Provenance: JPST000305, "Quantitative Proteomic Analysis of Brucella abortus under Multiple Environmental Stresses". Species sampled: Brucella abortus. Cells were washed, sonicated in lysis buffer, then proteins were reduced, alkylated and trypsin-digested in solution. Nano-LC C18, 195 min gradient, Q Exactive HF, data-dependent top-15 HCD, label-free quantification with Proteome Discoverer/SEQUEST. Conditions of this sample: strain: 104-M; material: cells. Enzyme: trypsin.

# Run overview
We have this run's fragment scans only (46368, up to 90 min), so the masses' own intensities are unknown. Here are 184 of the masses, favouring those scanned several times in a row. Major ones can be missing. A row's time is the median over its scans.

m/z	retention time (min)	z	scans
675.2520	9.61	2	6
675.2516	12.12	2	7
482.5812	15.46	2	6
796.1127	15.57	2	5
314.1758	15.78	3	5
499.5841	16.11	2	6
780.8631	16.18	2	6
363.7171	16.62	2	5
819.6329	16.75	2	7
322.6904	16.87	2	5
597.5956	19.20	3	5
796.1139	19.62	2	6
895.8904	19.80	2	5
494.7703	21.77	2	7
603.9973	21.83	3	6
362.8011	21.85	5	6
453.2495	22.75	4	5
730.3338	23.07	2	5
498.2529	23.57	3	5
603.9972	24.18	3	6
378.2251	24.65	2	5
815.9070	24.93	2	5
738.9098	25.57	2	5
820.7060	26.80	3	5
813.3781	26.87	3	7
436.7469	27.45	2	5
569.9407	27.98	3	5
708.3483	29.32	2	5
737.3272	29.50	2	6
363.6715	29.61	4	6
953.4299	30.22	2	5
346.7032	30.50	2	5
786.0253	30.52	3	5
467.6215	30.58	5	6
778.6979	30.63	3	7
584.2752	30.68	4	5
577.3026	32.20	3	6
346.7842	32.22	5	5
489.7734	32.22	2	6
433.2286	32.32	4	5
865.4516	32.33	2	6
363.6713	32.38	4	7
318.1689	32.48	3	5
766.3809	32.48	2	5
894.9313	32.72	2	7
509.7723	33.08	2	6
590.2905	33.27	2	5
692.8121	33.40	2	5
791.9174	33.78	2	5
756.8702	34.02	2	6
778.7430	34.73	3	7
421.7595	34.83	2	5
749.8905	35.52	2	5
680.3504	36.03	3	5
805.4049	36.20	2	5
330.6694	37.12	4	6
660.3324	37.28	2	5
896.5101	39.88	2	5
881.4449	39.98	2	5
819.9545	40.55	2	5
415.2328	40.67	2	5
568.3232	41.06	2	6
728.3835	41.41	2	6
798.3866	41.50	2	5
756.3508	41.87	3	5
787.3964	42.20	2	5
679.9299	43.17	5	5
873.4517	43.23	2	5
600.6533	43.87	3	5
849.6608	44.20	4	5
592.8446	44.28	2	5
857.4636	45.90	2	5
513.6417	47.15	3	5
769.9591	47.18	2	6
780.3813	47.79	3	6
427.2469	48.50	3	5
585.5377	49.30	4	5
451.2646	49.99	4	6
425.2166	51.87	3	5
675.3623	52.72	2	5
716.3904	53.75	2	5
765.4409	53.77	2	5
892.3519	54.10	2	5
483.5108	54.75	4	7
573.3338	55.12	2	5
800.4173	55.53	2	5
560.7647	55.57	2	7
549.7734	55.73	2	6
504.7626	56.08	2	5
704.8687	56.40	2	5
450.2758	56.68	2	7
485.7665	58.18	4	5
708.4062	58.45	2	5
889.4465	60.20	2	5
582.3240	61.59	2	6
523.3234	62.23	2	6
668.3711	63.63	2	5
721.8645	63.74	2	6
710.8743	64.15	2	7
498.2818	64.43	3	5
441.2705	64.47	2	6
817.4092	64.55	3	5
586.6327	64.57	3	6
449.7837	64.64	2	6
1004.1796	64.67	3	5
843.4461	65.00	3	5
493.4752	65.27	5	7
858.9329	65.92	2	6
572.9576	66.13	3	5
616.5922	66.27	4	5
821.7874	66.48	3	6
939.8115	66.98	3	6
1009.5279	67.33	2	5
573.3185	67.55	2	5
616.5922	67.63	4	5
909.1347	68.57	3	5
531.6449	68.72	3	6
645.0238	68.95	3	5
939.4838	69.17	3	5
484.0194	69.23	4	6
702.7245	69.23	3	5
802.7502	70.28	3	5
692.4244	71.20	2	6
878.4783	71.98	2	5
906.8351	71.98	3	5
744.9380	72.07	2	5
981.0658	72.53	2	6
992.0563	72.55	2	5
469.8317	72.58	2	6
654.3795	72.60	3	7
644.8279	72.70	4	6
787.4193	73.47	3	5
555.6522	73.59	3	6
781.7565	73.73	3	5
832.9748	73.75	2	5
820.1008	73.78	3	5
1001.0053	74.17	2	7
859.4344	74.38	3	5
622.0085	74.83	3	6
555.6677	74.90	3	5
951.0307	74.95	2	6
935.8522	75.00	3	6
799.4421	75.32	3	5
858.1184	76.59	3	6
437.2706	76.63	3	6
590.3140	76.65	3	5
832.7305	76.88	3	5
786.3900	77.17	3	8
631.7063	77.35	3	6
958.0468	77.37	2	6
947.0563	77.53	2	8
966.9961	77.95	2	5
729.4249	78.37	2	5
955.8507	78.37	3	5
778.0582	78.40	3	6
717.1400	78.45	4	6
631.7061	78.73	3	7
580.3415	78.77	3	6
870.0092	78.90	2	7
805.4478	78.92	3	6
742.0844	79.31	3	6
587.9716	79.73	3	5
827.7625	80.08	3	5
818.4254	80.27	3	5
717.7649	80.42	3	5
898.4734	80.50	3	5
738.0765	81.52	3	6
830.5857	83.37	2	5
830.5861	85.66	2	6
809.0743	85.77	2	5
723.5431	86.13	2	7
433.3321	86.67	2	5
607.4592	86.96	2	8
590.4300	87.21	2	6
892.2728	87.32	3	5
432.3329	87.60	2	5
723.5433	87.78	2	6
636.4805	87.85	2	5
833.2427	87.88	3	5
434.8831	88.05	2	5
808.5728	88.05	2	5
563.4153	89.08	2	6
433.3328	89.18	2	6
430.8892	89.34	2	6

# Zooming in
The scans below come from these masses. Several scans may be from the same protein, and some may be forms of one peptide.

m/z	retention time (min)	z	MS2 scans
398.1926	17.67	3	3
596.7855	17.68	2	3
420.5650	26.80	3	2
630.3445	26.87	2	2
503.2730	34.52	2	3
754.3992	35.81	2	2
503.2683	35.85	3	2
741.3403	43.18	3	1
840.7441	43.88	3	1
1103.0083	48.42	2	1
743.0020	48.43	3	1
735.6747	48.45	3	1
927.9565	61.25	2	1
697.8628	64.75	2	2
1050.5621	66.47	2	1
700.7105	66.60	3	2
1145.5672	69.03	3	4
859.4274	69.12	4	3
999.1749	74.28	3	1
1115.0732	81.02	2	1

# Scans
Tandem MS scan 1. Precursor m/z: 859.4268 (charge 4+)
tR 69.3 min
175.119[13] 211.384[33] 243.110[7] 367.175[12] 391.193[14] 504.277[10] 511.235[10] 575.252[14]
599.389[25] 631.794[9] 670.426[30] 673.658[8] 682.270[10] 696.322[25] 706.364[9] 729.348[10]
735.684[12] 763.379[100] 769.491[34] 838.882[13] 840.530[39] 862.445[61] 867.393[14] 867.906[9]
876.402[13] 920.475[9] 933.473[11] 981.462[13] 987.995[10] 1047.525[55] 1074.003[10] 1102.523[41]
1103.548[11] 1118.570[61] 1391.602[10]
Ions assigned: 175.119 [y1]; 243.110 [GQG internal]; 367.175 [b4]; 391.193 [y3]; 504.277 [y4]; 511.235 [b10(2+)]; 575.252 [b12(2+)]; 631.794 [b13(2+)]; 673.658 [b21(3+)]; 696.322 [b14(2+)]; 706.364 [y6]; 763.379 [y7]; 838.882 [b17-H2O(2+)]; 862.445 [y8]; 867.393 [b18-H2O(2+)]; 876.402 [b18(2+)]; 933.473 [y9]; 981.462 [b20(2+)]; 1047.525 [y10]; 1074.003 [b22(2+)]; 1102.523 [b23(2+)]; 1118.570 [y11]
Rank 1: TAGHPEYGHAAGIETTTGPLGQGIANAVGMAISER, 99%
From: Transketolase (tkt, Q57BF3)

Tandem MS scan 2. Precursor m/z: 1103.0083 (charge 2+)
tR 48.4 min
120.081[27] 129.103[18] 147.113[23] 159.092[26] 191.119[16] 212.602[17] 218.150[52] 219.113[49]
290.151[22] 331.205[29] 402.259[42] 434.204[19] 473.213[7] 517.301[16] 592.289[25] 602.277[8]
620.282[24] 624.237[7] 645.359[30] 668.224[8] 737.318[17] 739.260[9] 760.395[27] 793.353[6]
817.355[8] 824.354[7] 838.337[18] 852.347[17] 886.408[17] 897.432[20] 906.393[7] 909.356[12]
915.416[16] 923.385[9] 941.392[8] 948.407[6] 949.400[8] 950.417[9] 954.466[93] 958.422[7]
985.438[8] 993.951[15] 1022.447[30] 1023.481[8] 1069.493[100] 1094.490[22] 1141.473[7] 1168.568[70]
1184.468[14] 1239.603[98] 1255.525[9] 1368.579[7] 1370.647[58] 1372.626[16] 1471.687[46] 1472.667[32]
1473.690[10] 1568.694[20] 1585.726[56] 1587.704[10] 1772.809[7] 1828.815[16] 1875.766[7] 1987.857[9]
Ions assigned: 120.081 [imm. F]; 129.103 [y1-H2O]; 147.113 [y1]; 159.092 [imm. W]; 191.119 [a2]; 218.150 [y2]; 219.113 [b2]; 290.151 [b3]; 434.204 [b5]; 517.301 [y5]; 592.289 [a6]; 602.277 [b6-H2O]; 620.282 [b6]; 645.359 [y6]; 760.395 [y7]; 817.355 [b8-H2O]; 886.408 [y16(2+)]; 897.432 [y8]; 906.393 [y17-NH3(2+)]; 948.407 [b9-H2O]; 949.400 [b9-NH3]; 954.466 [y9]; 958.422 [y18(2+)]; 985.438 [b19-H2O(2+)]; 993.951 [y19(2+)]; 1069.493 [y10]; 1094.490 [precursor-NH3(2+)]; 1168.568 [y11]; 1239.603 [y12]; 1370.647 [y13]; 1471.687 [y14]; 1568.694 [y15-NH3]; 1585.726 [y15]; 1828.815 [y17]; 1987.857 [b19]
Rank 1: FAASGWNTMAVDGHDQDAIAK, 99%
From: Transketolase (tkt, Q57BF3)

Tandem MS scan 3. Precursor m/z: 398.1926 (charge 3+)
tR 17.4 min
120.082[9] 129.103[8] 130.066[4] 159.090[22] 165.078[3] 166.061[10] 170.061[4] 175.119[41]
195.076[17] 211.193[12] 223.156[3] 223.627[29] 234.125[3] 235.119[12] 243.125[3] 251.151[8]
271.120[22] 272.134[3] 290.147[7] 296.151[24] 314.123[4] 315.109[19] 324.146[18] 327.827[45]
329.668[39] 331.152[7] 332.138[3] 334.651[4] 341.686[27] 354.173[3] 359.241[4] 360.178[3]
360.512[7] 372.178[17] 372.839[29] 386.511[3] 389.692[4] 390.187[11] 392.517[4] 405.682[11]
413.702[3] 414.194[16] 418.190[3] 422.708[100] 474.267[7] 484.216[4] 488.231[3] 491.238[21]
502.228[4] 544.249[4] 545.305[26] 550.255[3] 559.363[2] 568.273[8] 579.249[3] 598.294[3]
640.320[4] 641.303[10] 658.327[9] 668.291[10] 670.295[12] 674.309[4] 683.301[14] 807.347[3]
Ions assigned: 159.090 [imm. W]; 175.119 [y1]; 195.076 [b2-NH3]; 223.627 [y3(2+)]; 235.119 [PH internal]; 272.134 [y2-H2O]; 290.147 [y2]; 296.151 [HW-CO internal]; 324.146 [HW internal]; 327.827 [y7(3+)]; 329.668 [y5(2+)]; 331.152 [b3-H2O]; 332.138 [b3-NH3]; 360.178 [y8(3+)]; 392.517 [precursor-NH3(3+)]; 413.702 [y6-H2O(2+)]; 414.194 [y6-NH3(2+)]; 422.708 [y6(2+)]; 484.216 [PDRD internal]; 491.238 [y7(2+)]; 544.249 [y4-NH3]; 640.320 [y5-H2O]; 641.303 [y5-NH3]; 658.327 [y5]
Rank 1: NPHWPDRDR, 99%
From: Transketolase (tkt, Q57BF3)

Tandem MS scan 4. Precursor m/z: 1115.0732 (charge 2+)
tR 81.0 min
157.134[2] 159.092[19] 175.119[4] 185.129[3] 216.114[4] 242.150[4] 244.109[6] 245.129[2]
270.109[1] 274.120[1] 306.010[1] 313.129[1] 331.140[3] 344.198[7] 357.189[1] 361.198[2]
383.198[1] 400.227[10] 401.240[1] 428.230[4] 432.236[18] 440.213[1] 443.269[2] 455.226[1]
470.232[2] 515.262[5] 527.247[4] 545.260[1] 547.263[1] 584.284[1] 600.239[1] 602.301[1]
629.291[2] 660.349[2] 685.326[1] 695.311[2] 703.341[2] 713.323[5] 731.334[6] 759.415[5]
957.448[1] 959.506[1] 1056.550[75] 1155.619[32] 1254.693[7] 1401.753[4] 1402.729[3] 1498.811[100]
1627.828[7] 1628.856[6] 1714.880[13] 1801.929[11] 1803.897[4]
Ions assigned: 157.134 [a2]; 159.092 [imm. W]; 175.119 [y1]; 185.129 [b2]; 216.114 [GW-CO internal]; 242.150 [b3]; 244.109 [GW internal]; 245.129 [PF internal]; 274.120 [WS internal]; 313.129 [GWS-H2O internal]; 331.140 [GWS internal]; 344.198 [PFV internal]; 361.198 [y2]; 428.230 [b4]; 432.236 [y3]; 443.269 [PFVV internal]; 515.262 [b5]; 547.263 [y4]; 584.284 [b6-H2O]; 660.349 [y5]; 703.341 [a7]; 713.323 [b7-H2O]; 731.334 [b7]; 759.415 [y6]; 957.448 [b9-H2O]; 1056.550 [y9]; 1155.619 [y10]; 1254.693 [y11]; 1401.753 [y12]; 1498.811 [y13]; 1714.880 [y15]; 1801.929 [y16]
Rank 1: ALGWSSEPFVVPAEVLDAWR, 99%
From: Transketolase (tkt, Q57BF3)

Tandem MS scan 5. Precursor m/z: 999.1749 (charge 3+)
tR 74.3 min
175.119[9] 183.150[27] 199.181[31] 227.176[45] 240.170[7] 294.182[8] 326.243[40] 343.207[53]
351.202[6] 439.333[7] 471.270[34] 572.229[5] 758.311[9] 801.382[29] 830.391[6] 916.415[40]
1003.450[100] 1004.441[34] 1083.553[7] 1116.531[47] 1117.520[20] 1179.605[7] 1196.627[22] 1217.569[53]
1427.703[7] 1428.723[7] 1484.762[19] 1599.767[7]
Ions assigned: 175.119 [y1]; 199.181 [a2]; 227.176 [b2]; 326.243 [b3]; 343.207 [y3]; 439.333 [b4]; 471.270 [y4]; 801.382 [y7]; 916.415 [y8]; 1003.450 [y9]; 1083.553 [b9]; 1116.531 [y10]; 1179.605 [b10-NH3]; 1196.627 [b10]; 1217.569 [y11]; 1427.703 [y13]; 1484.762 [y14]; 1599.767 [y15]
Rank 1: LIVLWDDNNISIDGPITLSDNTDQPAR, 99%
From: Transketolase (tkt, Q57BF3)

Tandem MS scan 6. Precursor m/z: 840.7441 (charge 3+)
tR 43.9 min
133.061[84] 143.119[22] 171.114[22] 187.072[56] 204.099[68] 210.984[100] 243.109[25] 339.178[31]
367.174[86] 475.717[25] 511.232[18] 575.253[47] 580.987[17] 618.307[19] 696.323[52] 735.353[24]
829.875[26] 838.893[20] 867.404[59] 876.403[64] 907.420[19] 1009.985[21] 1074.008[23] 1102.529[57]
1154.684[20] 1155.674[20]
Compared with scan 1, this peptide measures about 914.47 Da lighter. The peaks in common include that scan's b4, b10(2+), b12(2+), b14(2+), b18(2+), b22(2+) and b23(2+). Moved by the same mass: scan 1's y10 to 133.061 (y1 here), y11 to 204.099 (y2 here).
Ions assigned: 133.061 [y1]; 143.119 [GI-CO internal]; 171.114 [GI internal]; 187.072 [y2-NH3]; 204.099 [y2]; 243.109 [GQG internal]; 339.178 [a4]; 367.174 [b4]; 475.717 [b9(2+)]; 511.232 [b10(2+)]; 575.253 [b12(2+)]; 696.323 [b14(2+)]; 838.893 [b17-H2O(2+)]; 867.404 [b18-H2O(2+)]; 876.403 [b18(2+)]; 1009.985 [b21(2+)]; 1074.008 [b22(2+)]; 1102.529 [b23(2+)]
Rank 1: TAGHPEYGHAAGIETTTGPLGQGIAN, 90%
From: Transketolase (tkt, Q57BF3)

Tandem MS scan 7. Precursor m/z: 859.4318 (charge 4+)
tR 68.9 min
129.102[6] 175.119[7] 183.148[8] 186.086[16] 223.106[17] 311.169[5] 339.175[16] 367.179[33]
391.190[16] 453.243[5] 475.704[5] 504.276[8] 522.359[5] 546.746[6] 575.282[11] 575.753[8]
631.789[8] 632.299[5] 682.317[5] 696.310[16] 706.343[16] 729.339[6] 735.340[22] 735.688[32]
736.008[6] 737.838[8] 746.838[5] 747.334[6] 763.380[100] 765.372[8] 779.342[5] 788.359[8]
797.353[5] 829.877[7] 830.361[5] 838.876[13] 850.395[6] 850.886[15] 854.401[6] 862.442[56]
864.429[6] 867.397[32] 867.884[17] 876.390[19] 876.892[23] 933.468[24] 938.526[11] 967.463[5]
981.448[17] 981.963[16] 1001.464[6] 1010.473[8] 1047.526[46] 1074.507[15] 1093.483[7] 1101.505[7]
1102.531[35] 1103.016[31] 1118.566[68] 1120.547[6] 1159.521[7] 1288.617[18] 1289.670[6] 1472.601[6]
The same precursor as scan 1 and at about the same time. Shared peaks include scan 1's y1, y3, y4, y7, y8, y9, y10 and y11.
Ions assigned: 175.119 [y1]; 186.086 [GQ internal]; 339.175 [a4]; 367.179 [b4]; 391.190 [y3]; 453.243 [PLGQG internal]; 475.704 [b9(2+)]; 504.276 [y4]; 546.746 [b11(2+)]; 631.789 [b13(2+)]; 696.310 [b14(2+)]; 706.343 [y6]; 735.340 [b23(3+)]; 737.838 [b15-H2O(2+)]; 746.838 [b15(2+)]; 747.334 [b15(2+) isotope]; 763.380 [y7]; 788.359 [b16-H2O(2+)]; 797.353 [b16(2+)]; 838.876 [b17-H2O(2+)]; 862.442 [y8]; 867.397 [b18-H2O(2+)]; 876.390 [b18(2+)]; 876.892 [b18(2+) isotope]; 933.468 [y9]; 981.448 [b20(2+)]; 1047.526 [y10]; 1101.505 [y11-NH3]; 1102.531 [b23(2+)]; 1118.566 [y11]
Rank 1: TAGHPEYGHAAGIETTTGPLGQGIANAVGMAISER, 90%
From: Transketolase (tkt, Q57BF3)

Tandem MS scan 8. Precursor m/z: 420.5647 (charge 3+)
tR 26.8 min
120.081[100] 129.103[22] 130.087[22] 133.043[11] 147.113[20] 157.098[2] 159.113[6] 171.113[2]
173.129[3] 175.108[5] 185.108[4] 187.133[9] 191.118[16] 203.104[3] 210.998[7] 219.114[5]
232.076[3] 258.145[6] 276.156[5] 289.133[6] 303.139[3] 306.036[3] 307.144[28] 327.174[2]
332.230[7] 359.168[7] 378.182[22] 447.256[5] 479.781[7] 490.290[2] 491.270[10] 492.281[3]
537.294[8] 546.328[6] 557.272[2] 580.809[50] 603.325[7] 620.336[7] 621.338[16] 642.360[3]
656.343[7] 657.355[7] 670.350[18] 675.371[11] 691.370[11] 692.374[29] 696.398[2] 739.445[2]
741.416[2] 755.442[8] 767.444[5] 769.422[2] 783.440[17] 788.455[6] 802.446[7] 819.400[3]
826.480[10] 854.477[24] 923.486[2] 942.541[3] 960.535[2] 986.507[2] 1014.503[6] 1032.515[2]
Ions assigned: 129.103 [y1-H2O]; 130.087 [y1-NH3]; 133.043 [imm. C(cam)]; 147.113 [y1]; 159.113 [a2]; 289.133 [y2-H2O]; 307.144 [y2]; 359.168 [SDR internal]; 378.182 [y3]; 479.781 [y8(2+)]; 491.270 [y4]; 537.294 [y9(2+)]; 580.809 [y10(2+)]; 656.343 [b6]; 769.422 [b7]; 802.446 [y7]
Rank 1: VSDRPTLIAC[Carbamidomethyl]K, 99%
From: Transketolase (tkt, Q57BF3)
Probably mixed in: TTVATIEVDGKK, 3+, precursor 421.24. Ions: 203.104 [b2]; 332.230 [y3]; 447.256 [y4]; 546.328 [y5]; 675.371 [y6]; 788.455 [y7]; 960.535 [y9]

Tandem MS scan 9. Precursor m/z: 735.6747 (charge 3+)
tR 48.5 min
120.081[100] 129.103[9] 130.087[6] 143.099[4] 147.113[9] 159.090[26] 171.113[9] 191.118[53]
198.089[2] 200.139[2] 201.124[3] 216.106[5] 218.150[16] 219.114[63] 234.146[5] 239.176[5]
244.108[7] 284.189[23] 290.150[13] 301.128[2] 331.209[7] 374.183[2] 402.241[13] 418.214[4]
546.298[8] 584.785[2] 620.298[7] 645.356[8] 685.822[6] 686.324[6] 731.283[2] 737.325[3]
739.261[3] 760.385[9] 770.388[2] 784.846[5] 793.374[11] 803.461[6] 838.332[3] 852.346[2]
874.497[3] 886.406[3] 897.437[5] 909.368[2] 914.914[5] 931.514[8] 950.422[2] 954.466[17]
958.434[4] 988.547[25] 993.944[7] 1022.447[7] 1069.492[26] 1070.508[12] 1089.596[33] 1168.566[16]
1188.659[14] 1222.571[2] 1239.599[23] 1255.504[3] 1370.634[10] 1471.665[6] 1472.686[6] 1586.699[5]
Same neutral mass as scan 2, in a different charge state and at about the same time. Shared peaks include scan 2's y10, y11, y12, y13, y14, y16(2+), y18(2+) and y19(2+).
Ions assigned: 120.081 [imm. F]; 129.103 [y1-H2O]; 130.087 [y1-NH3]; 147.113 [y1]; 159.090 [imm. W]; 191.118 [a2]; 200.139 [y2-H2O]; 201.124 [y2-NH3]; 218.150 [y2]; 219.114 [b2]; 244.108 [GW internal]; 290.150 [b3]; 301.128 [WN internal]; 584.785 [y11(2+)]; 620.298 [y12(2+)]; 645.356 [y6]; 685.822 [y13(2+)]; 686.324 [y13(2+) isotope]; 760.385 [y7]; 784.846 [y15-NH3(2+)]; 793.374 [y15(2+)]; 886.406 [y16(2+)]; 897.437 [y8]; 914.914 [y17(2+)]; 954.466 [y9]; 958.434 [y18(2+)]; 993.944 [y19(2+)]; 1069.492 [y10]; 1168.566 [y11]; 1222.571 [y12-NH3]; 1239.599 [y12]; 1370.634 [y13]; 1471.665 [y14]
Rank 1: FAASGWNTMAVDGHDQDAIAK, 99%
From: Transketolase (tkt, Q57BF3)
Probably mixed in: VAIVTGGASGIGAAISK, 2+, precursor 736.43. Ions: 171.113 [b2]; 234.146 [y2]; 803.461 [y9]; 874.497 [y10]; 988.547 [y12]; 1089.596 [y13]; 1188.659 [y14]

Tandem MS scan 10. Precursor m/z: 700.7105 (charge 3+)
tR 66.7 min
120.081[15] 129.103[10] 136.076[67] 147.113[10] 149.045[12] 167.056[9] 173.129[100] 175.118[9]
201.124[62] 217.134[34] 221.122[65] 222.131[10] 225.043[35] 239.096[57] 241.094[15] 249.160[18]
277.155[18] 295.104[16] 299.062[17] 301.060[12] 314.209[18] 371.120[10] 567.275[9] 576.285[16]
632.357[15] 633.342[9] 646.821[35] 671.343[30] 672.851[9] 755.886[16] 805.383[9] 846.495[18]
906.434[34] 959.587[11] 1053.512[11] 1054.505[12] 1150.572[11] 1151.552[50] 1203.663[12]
Ions assigned: 129.103 [y1-H2O]; 136.076 [imm. Y]; 147.113 [y1]; 173.129 [a2]; 201.124 [b2]; 314.209 [b3]; 632.357 [y5]; 755.886 [y13(2+)]; 846.495 [y7]; 959.587 [y8]; 1203.663 [y10]
Rank 1: SLLYLSGYEDITIDEIKK, 90%
From: Transketolase (tkt, Q57BF3)

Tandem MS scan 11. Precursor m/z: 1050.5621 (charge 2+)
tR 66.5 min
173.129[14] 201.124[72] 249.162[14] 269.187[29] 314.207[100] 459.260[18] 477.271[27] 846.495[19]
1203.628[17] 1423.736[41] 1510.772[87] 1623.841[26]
Same neutral mass as scan 10, in a different charge state and at about the same time. Shared peaks include that scan's b2, b3 and y7.
Ions assigned: 173.129 [a2]; 201.124 [b2]; 314.207 [b3]; 459.260 [b4-H2O]; 477.271 [b4]; 846.495 [y7]; 1203.628 [y10]; 1423.736 [y12]; 1510.772 [y13]; 1623.841 [y14]
Rank 1: SLLYLSGYEDITIDEIKK, 90%
From: Transketolase (tkt, Q57BF3)

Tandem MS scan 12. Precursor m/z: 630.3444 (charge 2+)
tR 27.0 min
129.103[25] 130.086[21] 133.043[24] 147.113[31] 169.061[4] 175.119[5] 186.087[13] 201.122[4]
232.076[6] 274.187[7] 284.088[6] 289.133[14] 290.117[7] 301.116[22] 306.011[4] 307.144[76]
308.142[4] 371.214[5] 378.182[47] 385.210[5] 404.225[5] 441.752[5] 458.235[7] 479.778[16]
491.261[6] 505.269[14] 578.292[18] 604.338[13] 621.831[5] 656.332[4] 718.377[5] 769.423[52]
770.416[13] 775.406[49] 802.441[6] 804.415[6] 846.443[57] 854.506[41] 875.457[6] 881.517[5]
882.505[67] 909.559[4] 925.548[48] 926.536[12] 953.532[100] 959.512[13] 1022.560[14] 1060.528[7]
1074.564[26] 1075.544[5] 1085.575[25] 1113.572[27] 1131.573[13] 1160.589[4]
Same neutral mass as scan 8, at another charge and at about the same time. Shared peaks include scan 8's b6, b7, y1, y2, y3, y4, y7 and y8(2+).
Ions assigned: 129.103 [y1-H2O]; 130.086 [y1-NH3]; 133.043 [imm. C(cam)]; 147.113 [y1]; 232.076 [AC[Carbamidomethyl] internal]; 289.133 [y2-H2O]; 290.117 [y2-NH3]; 307.144 [y2]; 378.182 [y3]; 385.210 [b7(2+)]; 441.752 [b8(2+)]; 458.235 [b4]; 479.778 [y8(2+)]; 491.261 [y4]; 604.338 [y5]; 621.831 [precursor-NH3(2+)]; 656.332 [b6]; 769.423 [b7]; 802.441 [y7]; 854.506 [a8]; 882.505 [b8]; 925.548 [a9]; 953.532 [b9]; 1085.575 [a10]; 1113.572 [b10]; 1160.589 [y10]
Rank 1: VSDRPTLIAC[Carbamidomethyl]K, 99%
From: Transketolase (tkt, Q57BF3)
Probably mixed in: GQDLAGNVTGTAR, 2+, precursor 630.32. Ions: 175.119 [y1]; 186.087 [b2]; 301.116 [b3]; 404.225 [y4]; 505.269 [y5]; 718.377 [y7]; 775.406 [y8]; 846.443 [y9]

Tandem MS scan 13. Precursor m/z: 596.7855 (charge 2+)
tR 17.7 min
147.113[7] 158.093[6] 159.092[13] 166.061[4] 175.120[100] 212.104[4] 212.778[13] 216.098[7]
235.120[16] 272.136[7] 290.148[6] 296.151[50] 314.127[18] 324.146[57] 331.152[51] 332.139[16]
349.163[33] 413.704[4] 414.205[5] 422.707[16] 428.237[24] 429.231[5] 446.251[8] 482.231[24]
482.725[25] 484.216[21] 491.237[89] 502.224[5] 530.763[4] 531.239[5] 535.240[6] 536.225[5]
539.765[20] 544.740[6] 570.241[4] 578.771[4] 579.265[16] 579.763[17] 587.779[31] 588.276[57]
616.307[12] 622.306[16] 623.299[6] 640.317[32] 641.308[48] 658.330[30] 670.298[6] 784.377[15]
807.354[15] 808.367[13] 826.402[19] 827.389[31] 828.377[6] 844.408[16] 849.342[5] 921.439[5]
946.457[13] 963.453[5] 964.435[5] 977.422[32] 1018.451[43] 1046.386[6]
Same neutral mass as scan 3, in a different charge state and at about the same time. The peaks in common include that scan's y1, y2, y5, y6(2+) and y7(2+).
Ions assigned: 158.093 [y1-NH3]; 159.092 [imm. W]; 175.120 [y1]; 212.104 [b2]; 235.120 [PH internal]; 272.136 [y2-H2O]; 290.148 [y2]; 296.151 [HW-CO internal]; 324.146 [HW internal]; 331.152 [b3-H2O]; 332.139 [b3-NH3]; 349.163 [b3]; 413.704 [y6-H2O(2+)]; 414.205 [y6-H2O(2+) isotope]; 422.707 [y6(2+)]; 428.237 [y3-H2O]; 446.251 [y3]; 482.231 [y7-H2O(2+)]; 482.725 [y7-NH3(2+)]; 484.216 [PDRD internal]; 491.237 [y7(2+)]; 530.763 [y8-H2O(2+)]; 535.240 [b4]; 536.225 [HWPD internal]; 539.765 [y8(2+)]; 587.779 [precursor-H2O(2+)]; 588.276 [precursor-NH3(2+)]; 640.317 [y5-H2O]; 641.308 [y5-NH3]; 658.330 [y5]; 826.402 [y6-H2O]; 827.389 [y6-NH3]; 844.408 [y6]; 963.453 [y7-H2O]; 964.435 [y7-NH3]; 1018.451 [b8]
Rank 1: NPHWPDRDR, 99%
From: Transketolase (tkt, Q57BF3)

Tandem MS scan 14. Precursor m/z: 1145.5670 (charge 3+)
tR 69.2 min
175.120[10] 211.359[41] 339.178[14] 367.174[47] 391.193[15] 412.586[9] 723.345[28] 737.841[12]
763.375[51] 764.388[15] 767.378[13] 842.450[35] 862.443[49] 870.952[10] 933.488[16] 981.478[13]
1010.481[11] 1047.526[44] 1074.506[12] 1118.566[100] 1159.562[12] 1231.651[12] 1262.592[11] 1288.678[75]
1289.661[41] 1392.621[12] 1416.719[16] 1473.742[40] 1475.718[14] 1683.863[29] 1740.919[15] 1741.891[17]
Same neutral mass as scan 1, at another charge and at about the same time. Shared peaks include that scan's b20(2+), y1, y3, y7, y8, y9, y10 and y11.
Ions assigned: 175.120 [y1]; 339.178 [a4]; 367.174 [b4]; 391.193 [y3]; 737.841 [b15-H2O(2+)]; 763.375 [y7]; 842.450 [y17(2+)]; 862.443 [y8]; 870.952 [y18(2+)]; 933.488 [y9]; 981.478 [b20(2+)]; 1047.526 [y10]; 1118.566 [y11]; 1231.651 [y12]; 1262.592 [b13]; 1288.678 [y13]; 1416.719 [y14]; 1473.742 [y15]; 1683.863 [y17]; 1740.919 [y18]
Rank 1: TAGHPEYGHAAGIETTTGPLGQGIANAVGMAISER, 90%
From: Transketolase (tkt, Q57BF3)

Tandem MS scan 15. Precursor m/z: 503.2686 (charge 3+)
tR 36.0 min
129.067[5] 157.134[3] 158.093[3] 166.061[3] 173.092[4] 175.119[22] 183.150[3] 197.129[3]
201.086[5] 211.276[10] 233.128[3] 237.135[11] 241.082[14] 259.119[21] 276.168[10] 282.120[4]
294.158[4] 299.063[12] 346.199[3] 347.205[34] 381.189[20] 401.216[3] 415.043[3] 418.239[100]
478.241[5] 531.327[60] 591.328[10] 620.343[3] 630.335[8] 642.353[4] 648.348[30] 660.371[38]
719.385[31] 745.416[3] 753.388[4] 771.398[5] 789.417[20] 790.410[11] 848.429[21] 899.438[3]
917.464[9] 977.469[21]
Ions assigned: 129.067 [GA internal]; 158.093 [y1-NH3]; 173.092 [AT internal]; 175.119 [y1]; 201.086 [AE internal]; 237.135 [b2]; 276.168 [y2]; 282.120 [HGS internal]; 294.158 [b3]; 347.205 [y3]; 381.189 [b4]; 401.216 [y4-NH3]; 418.239 [y4]; 478.241 [b5]; 531.327 [y5]; 591.328 [b6]; 630.335 [b7-H2O]; 642.353 [y6-H2O]; 648.348 [b7]; 660.371 [y6]; 719.385 [b8]; 771.398 [y7-H2O]; 789.417 [y7]; 848.429 [b9]; 917.464 [y9]; 977.469 [b10]
Rank 1: VHGSPLGAEEIAATR, 98%
From: Transketolase (tkt, Q57BF3)

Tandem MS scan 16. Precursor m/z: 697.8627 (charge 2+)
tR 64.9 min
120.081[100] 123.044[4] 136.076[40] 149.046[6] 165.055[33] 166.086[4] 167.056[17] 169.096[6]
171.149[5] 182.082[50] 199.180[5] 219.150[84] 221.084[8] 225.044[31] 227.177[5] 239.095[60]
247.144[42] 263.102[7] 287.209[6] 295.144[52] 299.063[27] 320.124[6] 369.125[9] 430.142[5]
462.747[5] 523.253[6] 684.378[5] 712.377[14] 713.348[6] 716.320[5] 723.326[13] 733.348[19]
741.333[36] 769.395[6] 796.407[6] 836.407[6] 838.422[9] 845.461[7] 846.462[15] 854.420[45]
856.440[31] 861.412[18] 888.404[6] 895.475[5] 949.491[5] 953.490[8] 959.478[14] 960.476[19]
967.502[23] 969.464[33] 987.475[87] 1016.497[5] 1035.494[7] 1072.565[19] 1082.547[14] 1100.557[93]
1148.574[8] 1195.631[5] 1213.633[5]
Ions assigned: 120.081 [imm. F]; 136.076 [imm. Y]; 182.082 [y1]; 199.180 [LL-CO internal]; 219.150 [a2]; 227.177 [LL internal]; 247.144 [b2]; 712.377 [b7]; 769.395 [b8]; 838.422 [b9-H2O]; 856.440 [b9]; 959.478 [a10]; 969.464 [b10-H2O]; 987.475 [b10]; 1035.494 [y10]; 1072.565 [a11]; 1082.547 [b11-H2O]; 1100.557 [b11]; 1148.574 [y11]; 1195.631 [b12-H2O]; 1213.633 [b12]
Rank 1: FVLSAGHGSMLLY, 99%
From: Transketolase (tkt, Q57BF3)

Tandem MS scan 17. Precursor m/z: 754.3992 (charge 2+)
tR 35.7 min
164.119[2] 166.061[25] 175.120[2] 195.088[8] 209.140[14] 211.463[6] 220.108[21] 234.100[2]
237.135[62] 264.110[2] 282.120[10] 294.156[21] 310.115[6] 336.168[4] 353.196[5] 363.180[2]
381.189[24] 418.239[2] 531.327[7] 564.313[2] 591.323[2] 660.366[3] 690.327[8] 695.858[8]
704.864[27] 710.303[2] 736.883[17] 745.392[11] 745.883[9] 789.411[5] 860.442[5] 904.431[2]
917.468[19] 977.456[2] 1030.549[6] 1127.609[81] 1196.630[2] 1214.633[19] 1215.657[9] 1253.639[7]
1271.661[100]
Same neutral mass as scan 15, in a different charge state and at about the same time. The peaks in common include that scan's b6, b10, y1, y4, y5, y6, y7 and y9.
Ions assigned: 175.120 [y1]; 195.088 [HG internal]; 209.140 [a2]; 237.135 [b2]; 264.110 [HGS-H2O internal]; 282.120 [HGS internal]; 294.156 [b3]; 363.180 [b4-H2O]; 381.189 [b4]; 418.239 [y4]; 531.327 [y5]; 564.313 [y11(2+)]; 591.323 [b6]; 660.366 [y6]; 695.858 [y14-H2O(2+)]; 704.864 [y14(2+)]; 745.392 [precursor-H2O(2+)]; 745.883 [precursor-NH3(2+)]; 789.411 [y7]; 860.442 [y8]; 917.468 [y9]; 977.456 [b10]; 1030.549 [y10]; 1127.609 [y11]; 1196.630 [y12-H2O]; 1214.633 [y12]; 1253.639 [y13-H2O]; 1271.661 [y13]
Rank 1: VHGSPLGAEEIAATR, 99%
From: Transketolase (tkt, Q57BF3)

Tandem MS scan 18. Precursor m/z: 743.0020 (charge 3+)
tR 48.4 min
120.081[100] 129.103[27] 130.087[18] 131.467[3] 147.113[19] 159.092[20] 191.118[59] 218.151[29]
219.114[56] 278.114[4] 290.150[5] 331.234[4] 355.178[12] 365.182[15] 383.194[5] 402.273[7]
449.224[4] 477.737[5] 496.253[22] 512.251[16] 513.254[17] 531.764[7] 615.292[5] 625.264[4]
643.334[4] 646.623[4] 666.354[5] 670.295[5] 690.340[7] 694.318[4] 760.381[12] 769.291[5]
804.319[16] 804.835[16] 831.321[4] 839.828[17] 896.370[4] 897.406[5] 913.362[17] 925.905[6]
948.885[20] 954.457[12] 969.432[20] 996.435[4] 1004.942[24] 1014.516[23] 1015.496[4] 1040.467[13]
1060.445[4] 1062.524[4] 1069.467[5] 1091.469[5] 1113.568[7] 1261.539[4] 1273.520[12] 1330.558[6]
Against scan 9, the neutral mass is about 21.98 Da heavier. Recurring here: that scan's b2, b3, y1, y2, y7 and y9. Shifted by that mass, divided by the ion's charge: that scan's y10 to 1091.469, y16(2+) to 897.406, y17(2+) to 925.905, y18(2+) to 969.432, y19(2+) to 1004.942.
Ions assigned: 120.081 [imm. F]; 129.103 [y1-H2O]; 130.087 [y1-NH3]; 147.113 [y1]; 159.092 [imm. W]; 191.118 [a2]; 218.151 [y2]; 219.114 [b2]; 290.150 [b3]; 331.234 [y3]; 402.273 [y4]; 449.224 [y8(2+)]; 477.737 [y9(2+)]; 646.623 [y18(3+)]; 670.295 [y19(3+)]; 760.381 [y7]; 897.406 [y16(2+)]; 913.362 [b17(2+)]; 925.905 [y17(2+)]; 948.885 [b18(2+)]; 954.457 [y9]; 969.432 [y18(2+)]; 996.435 [b19-H2O(2+)]; 1004.942 [y19(2+)]; 1040.467 [y20(2+)]; 1091.469 [y10]; 1273.520 [b12]; 1330.558 [b13]
Rank 1: FAASGWNTMAVDGHDQDAIAK with a sodium ion in place of a proton (+21.982 Da); the site is not settled, 90%
From: Transketolase (tkt, Q57BF3)

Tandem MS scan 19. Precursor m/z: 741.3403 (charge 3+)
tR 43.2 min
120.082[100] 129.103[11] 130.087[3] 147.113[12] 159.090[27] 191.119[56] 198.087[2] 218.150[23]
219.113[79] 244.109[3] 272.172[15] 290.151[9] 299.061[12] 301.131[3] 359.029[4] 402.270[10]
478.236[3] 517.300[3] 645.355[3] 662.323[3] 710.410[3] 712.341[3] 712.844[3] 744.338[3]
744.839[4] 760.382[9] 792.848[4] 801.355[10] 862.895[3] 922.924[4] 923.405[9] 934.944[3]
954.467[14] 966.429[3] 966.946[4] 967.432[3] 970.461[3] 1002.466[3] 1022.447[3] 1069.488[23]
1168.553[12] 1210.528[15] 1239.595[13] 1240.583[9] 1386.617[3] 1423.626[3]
Ions assigned: 120.082 [imm. F]; 129.103 [y1-H2O]; 130.087 [y1-NH3]; 147.113 [y1]; 159.090 [imm. W]; 191.119 [a2]; 218.150 [y2]; 219.113 [b2]; 244.109 [GW internal]; 290.151 [b3]; 301.131 [WN internal]; 402.270 [y4]; 517.300 [y5]; 645.355 [y6]; 712.341 [y14-CH4SO(2+)]; 712.844 [y14-CH4SO(2+) isotope]; 744.338 [y14(2+)]; 744.839 [y14(2+) isotope]; 760.382 [y7]; 792.848 [y15-NH3(2+)]; 801.355 [y15(2+)]; 922.924 [y17(2+)]; 954.467 [y9]; 966.429 [y18(2+)]; 1069.488 [y10]; 1168.553 [y11]; 1239.595 [y12]; 1386.617 [y13]
Rank 1: FAASGWNTM[Oxidation]AVDGHDQDAIAK picked at isotope +1, 99%
From: Transketolase (tkt, Q57BF3)

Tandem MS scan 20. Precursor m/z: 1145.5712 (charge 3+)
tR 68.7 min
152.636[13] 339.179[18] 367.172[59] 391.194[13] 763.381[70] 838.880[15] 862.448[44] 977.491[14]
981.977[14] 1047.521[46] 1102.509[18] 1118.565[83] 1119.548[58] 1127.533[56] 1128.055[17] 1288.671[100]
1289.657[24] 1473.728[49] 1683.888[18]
Same neutral mass as scan 7, in a different charge state and at about the same time. Recurring here: scan 7's b4, b23(2+), y3, y7, y8, y10 and y11.
Ions assigned: 339.179 [a4]; 367.172 [b4]; 391.194 [y3]; 763.381 [y7]; 838.880 [b17-H2O(2+)]; 862.448 [y8]; 1047.521 [y10]; 1102.509 [b23(2+)]; 1118.565 [y11]; 1288.671 [y13]; 1683.888 [y17]
Rank 1: TAGHPEYGHAAGIETTTGPLGQGIANAVGMAISER, 90%
From: Transketolase (tkt, Q57BF3)

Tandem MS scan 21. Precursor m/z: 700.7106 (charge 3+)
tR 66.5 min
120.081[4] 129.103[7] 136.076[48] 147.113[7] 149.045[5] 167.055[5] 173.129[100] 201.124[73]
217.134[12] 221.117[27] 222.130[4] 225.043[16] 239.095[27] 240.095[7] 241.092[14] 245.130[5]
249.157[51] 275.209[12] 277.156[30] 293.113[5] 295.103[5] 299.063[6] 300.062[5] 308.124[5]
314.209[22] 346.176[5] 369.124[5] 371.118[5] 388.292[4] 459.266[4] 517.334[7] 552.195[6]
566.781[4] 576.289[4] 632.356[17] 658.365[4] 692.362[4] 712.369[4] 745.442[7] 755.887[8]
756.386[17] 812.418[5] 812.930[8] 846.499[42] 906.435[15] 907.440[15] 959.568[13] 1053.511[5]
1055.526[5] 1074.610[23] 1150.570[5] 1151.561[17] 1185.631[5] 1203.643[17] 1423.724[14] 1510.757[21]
Same precursor as scan 10 and at about the same time. Shared peaks include scan 10's b2, b3, y1, y5, y7, y8, y10 and y13(2+).
Ions assigned: 129.103 [y1-H2O]; 136.076 [imm. Y]; 147.113 [y1]; 173.129 [a2]; 201.124 [b2]; 275.209 [y2]; 277.156 [LY internal]; 293.113 [YE internal]; 308.124 [SGY internal]; 314.209 [b3]; 388.292 [y3]; 459.266 [b4-H2O]; 517.334 [y4]; 632.356 [y5]; 712.369 [y12(2+)]; 745.442 [y6]; 755.887 [y13(2+)]; 812.418 [y14(2+)]; 846.499 [y7]; 959.568 [y8]; 1074.610 [y9]; 1185.631 [y10-H2O]; 1203.643 [y10]; 1423.724 [y12]; 1510.757 [y13]
Rank 1: SLLYLSGYEDITIDEIKK, 99%
From: Transketolase (tkt, Q57BF3)

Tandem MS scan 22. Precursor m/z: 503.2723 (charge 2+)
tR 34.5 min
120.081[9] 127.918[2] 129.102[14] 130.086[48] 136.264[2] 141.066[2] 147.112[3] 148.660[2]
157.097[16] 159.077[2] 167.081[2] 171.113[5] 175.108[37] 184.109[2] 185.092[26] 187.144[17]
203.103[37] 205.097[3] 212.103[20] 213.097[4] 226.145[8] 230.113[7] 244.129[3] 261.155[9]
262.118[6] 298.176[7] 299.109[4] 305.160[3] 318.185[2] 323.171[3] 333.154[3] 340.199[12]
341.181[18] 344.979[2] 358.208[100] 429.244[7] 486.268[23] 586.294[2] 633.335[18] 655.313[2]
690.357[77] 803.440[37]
Ions assigned: 120.081 [imm. F]; 129.102 [y1-H2O]; 130.086 [y1-NH3]; 147.112 [y1]; 171.113 [IG internal]; 175.108 [a2]; 184.109 [PN-CO internal]; 185.092 [b2-H2O]; 203.103 [b2]; 205.097 [GF internal]; 212.103 [PN internal]; 244.129 [y2-NH3]; 261.155 [y2]; 262.118 [GFG internal]; 298.176 [b3-H2O]; 333.154 [GFGA internal]; 340.199 [y3-H2O]; 341.181 [y3-NH3]; 358.208 [y3]; 429.244 [y4]; 486.268 [y5]; 633.335 [y6]; 690.357 [y7]; 803.440 [y8]
Rank 1: TTIGFGAPNK, 99%
From: Transketolase (tkt, Q57BF3)

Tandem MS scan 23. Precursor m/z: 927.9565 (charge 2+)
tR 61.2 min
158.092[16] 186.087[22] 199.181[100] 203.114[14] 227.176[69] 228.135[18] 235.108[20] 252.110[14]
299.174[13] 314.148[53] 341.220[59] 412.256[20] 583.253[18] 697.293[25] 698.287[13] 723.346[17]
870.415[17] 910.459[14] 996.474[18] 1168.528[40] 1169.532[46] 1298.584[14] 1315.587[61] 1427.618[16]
Ions assigned: 158.092 [NA-CO internal]; 186.087 [NA internal]; 199.181 [a2]; 227.176 [b2]; 228.135 [LN internal]; 252.110 [NH internal]; 299.174 [LNA internal]; 314.148 [NAQ internal]; 341.220 [b3]; 412.256 [b4]; 583.253 [y4]; 697.293 [y5]; 996.474 [y8]; 1168.528 [y10]; 1169.532 [y10 isotope]; 1298.584 [y11-NH3]; 1315.587 [y11]
Rank 1: ILNAQFGDSLVNHYTY, 99%
From: Transketolase (tkt, Q57BF3)

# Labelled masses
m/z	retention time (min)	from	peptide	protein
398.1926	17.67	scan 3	NPHWPDRDR	tkt
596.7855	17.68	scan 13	NPHWPDRDR	tkt
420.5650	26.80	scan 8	VSDRPTLIAC[Carbamidomethyl]K	tkt
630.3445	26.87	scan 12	VSDRPTLIAC[Carbamidomethyl]K	tkt
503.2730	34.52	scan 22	TTIGFGAPNK	tkt
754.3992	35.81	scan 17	VHGSPLGAEEIAATR	tkt
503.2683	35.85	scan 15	VHGSPLGAEEIAATR	tkt
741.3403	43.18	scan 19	FAASGWNTM[Oxidation]AVDGHDQDAIAK picked at isotope +1	tkt
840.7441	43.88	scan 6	TAGHPEYGHAAGIETTTGPLGQGIAN	tkt
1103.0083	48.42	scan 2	FAASGWNTMAVDGHDQDAIAK	tkt
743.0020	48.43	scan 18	FAASGWNTMAVDGHDQDAIAK plus a sodium ion in place of a proton (+21.982 Da), site not determined	tkt
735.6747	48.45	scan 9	FAASGWNTMAVDGHDQDAIAK	tkt
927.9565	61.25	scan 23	ILNAQFGDSLVNHYTY	tkt
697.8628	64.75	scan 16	FVLSAGHGSMLLY	tkt
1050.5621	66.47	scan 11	SLLYLSGYEDITIDEIKK	tkt
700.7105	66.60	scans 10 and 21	SLLYLSGYEDITIDEIKK	tkt
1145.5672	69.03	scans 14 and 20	TAGHPEYGHAAGIETTTGPLGQGIANAVGMAISER	tkt
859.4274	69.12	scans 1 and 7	TAGHPEYGHAAGIETTTGPLGQGIANAVGMAISER	tkt
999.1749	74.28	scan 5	LIVLWDDNNISIDGPITLSDNTDQPAR	tkt
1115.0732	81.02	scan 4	ALGWSSEPFVVPAEVLDAWR	tkt

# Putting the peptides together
- Scans 1, 2, 3, 4, 5, 6, 7, 8, 9, 10, 11, 12, 13, 14, 15, 16, 17, 18, 19, 20, 21, 22 and 23: 12 peptides of Transketolase (tkt, Q57BF3). These scans cover residues 54-93, 101-151, 179-226, 233-253, 259-273 and 275-294 of its 663 residues.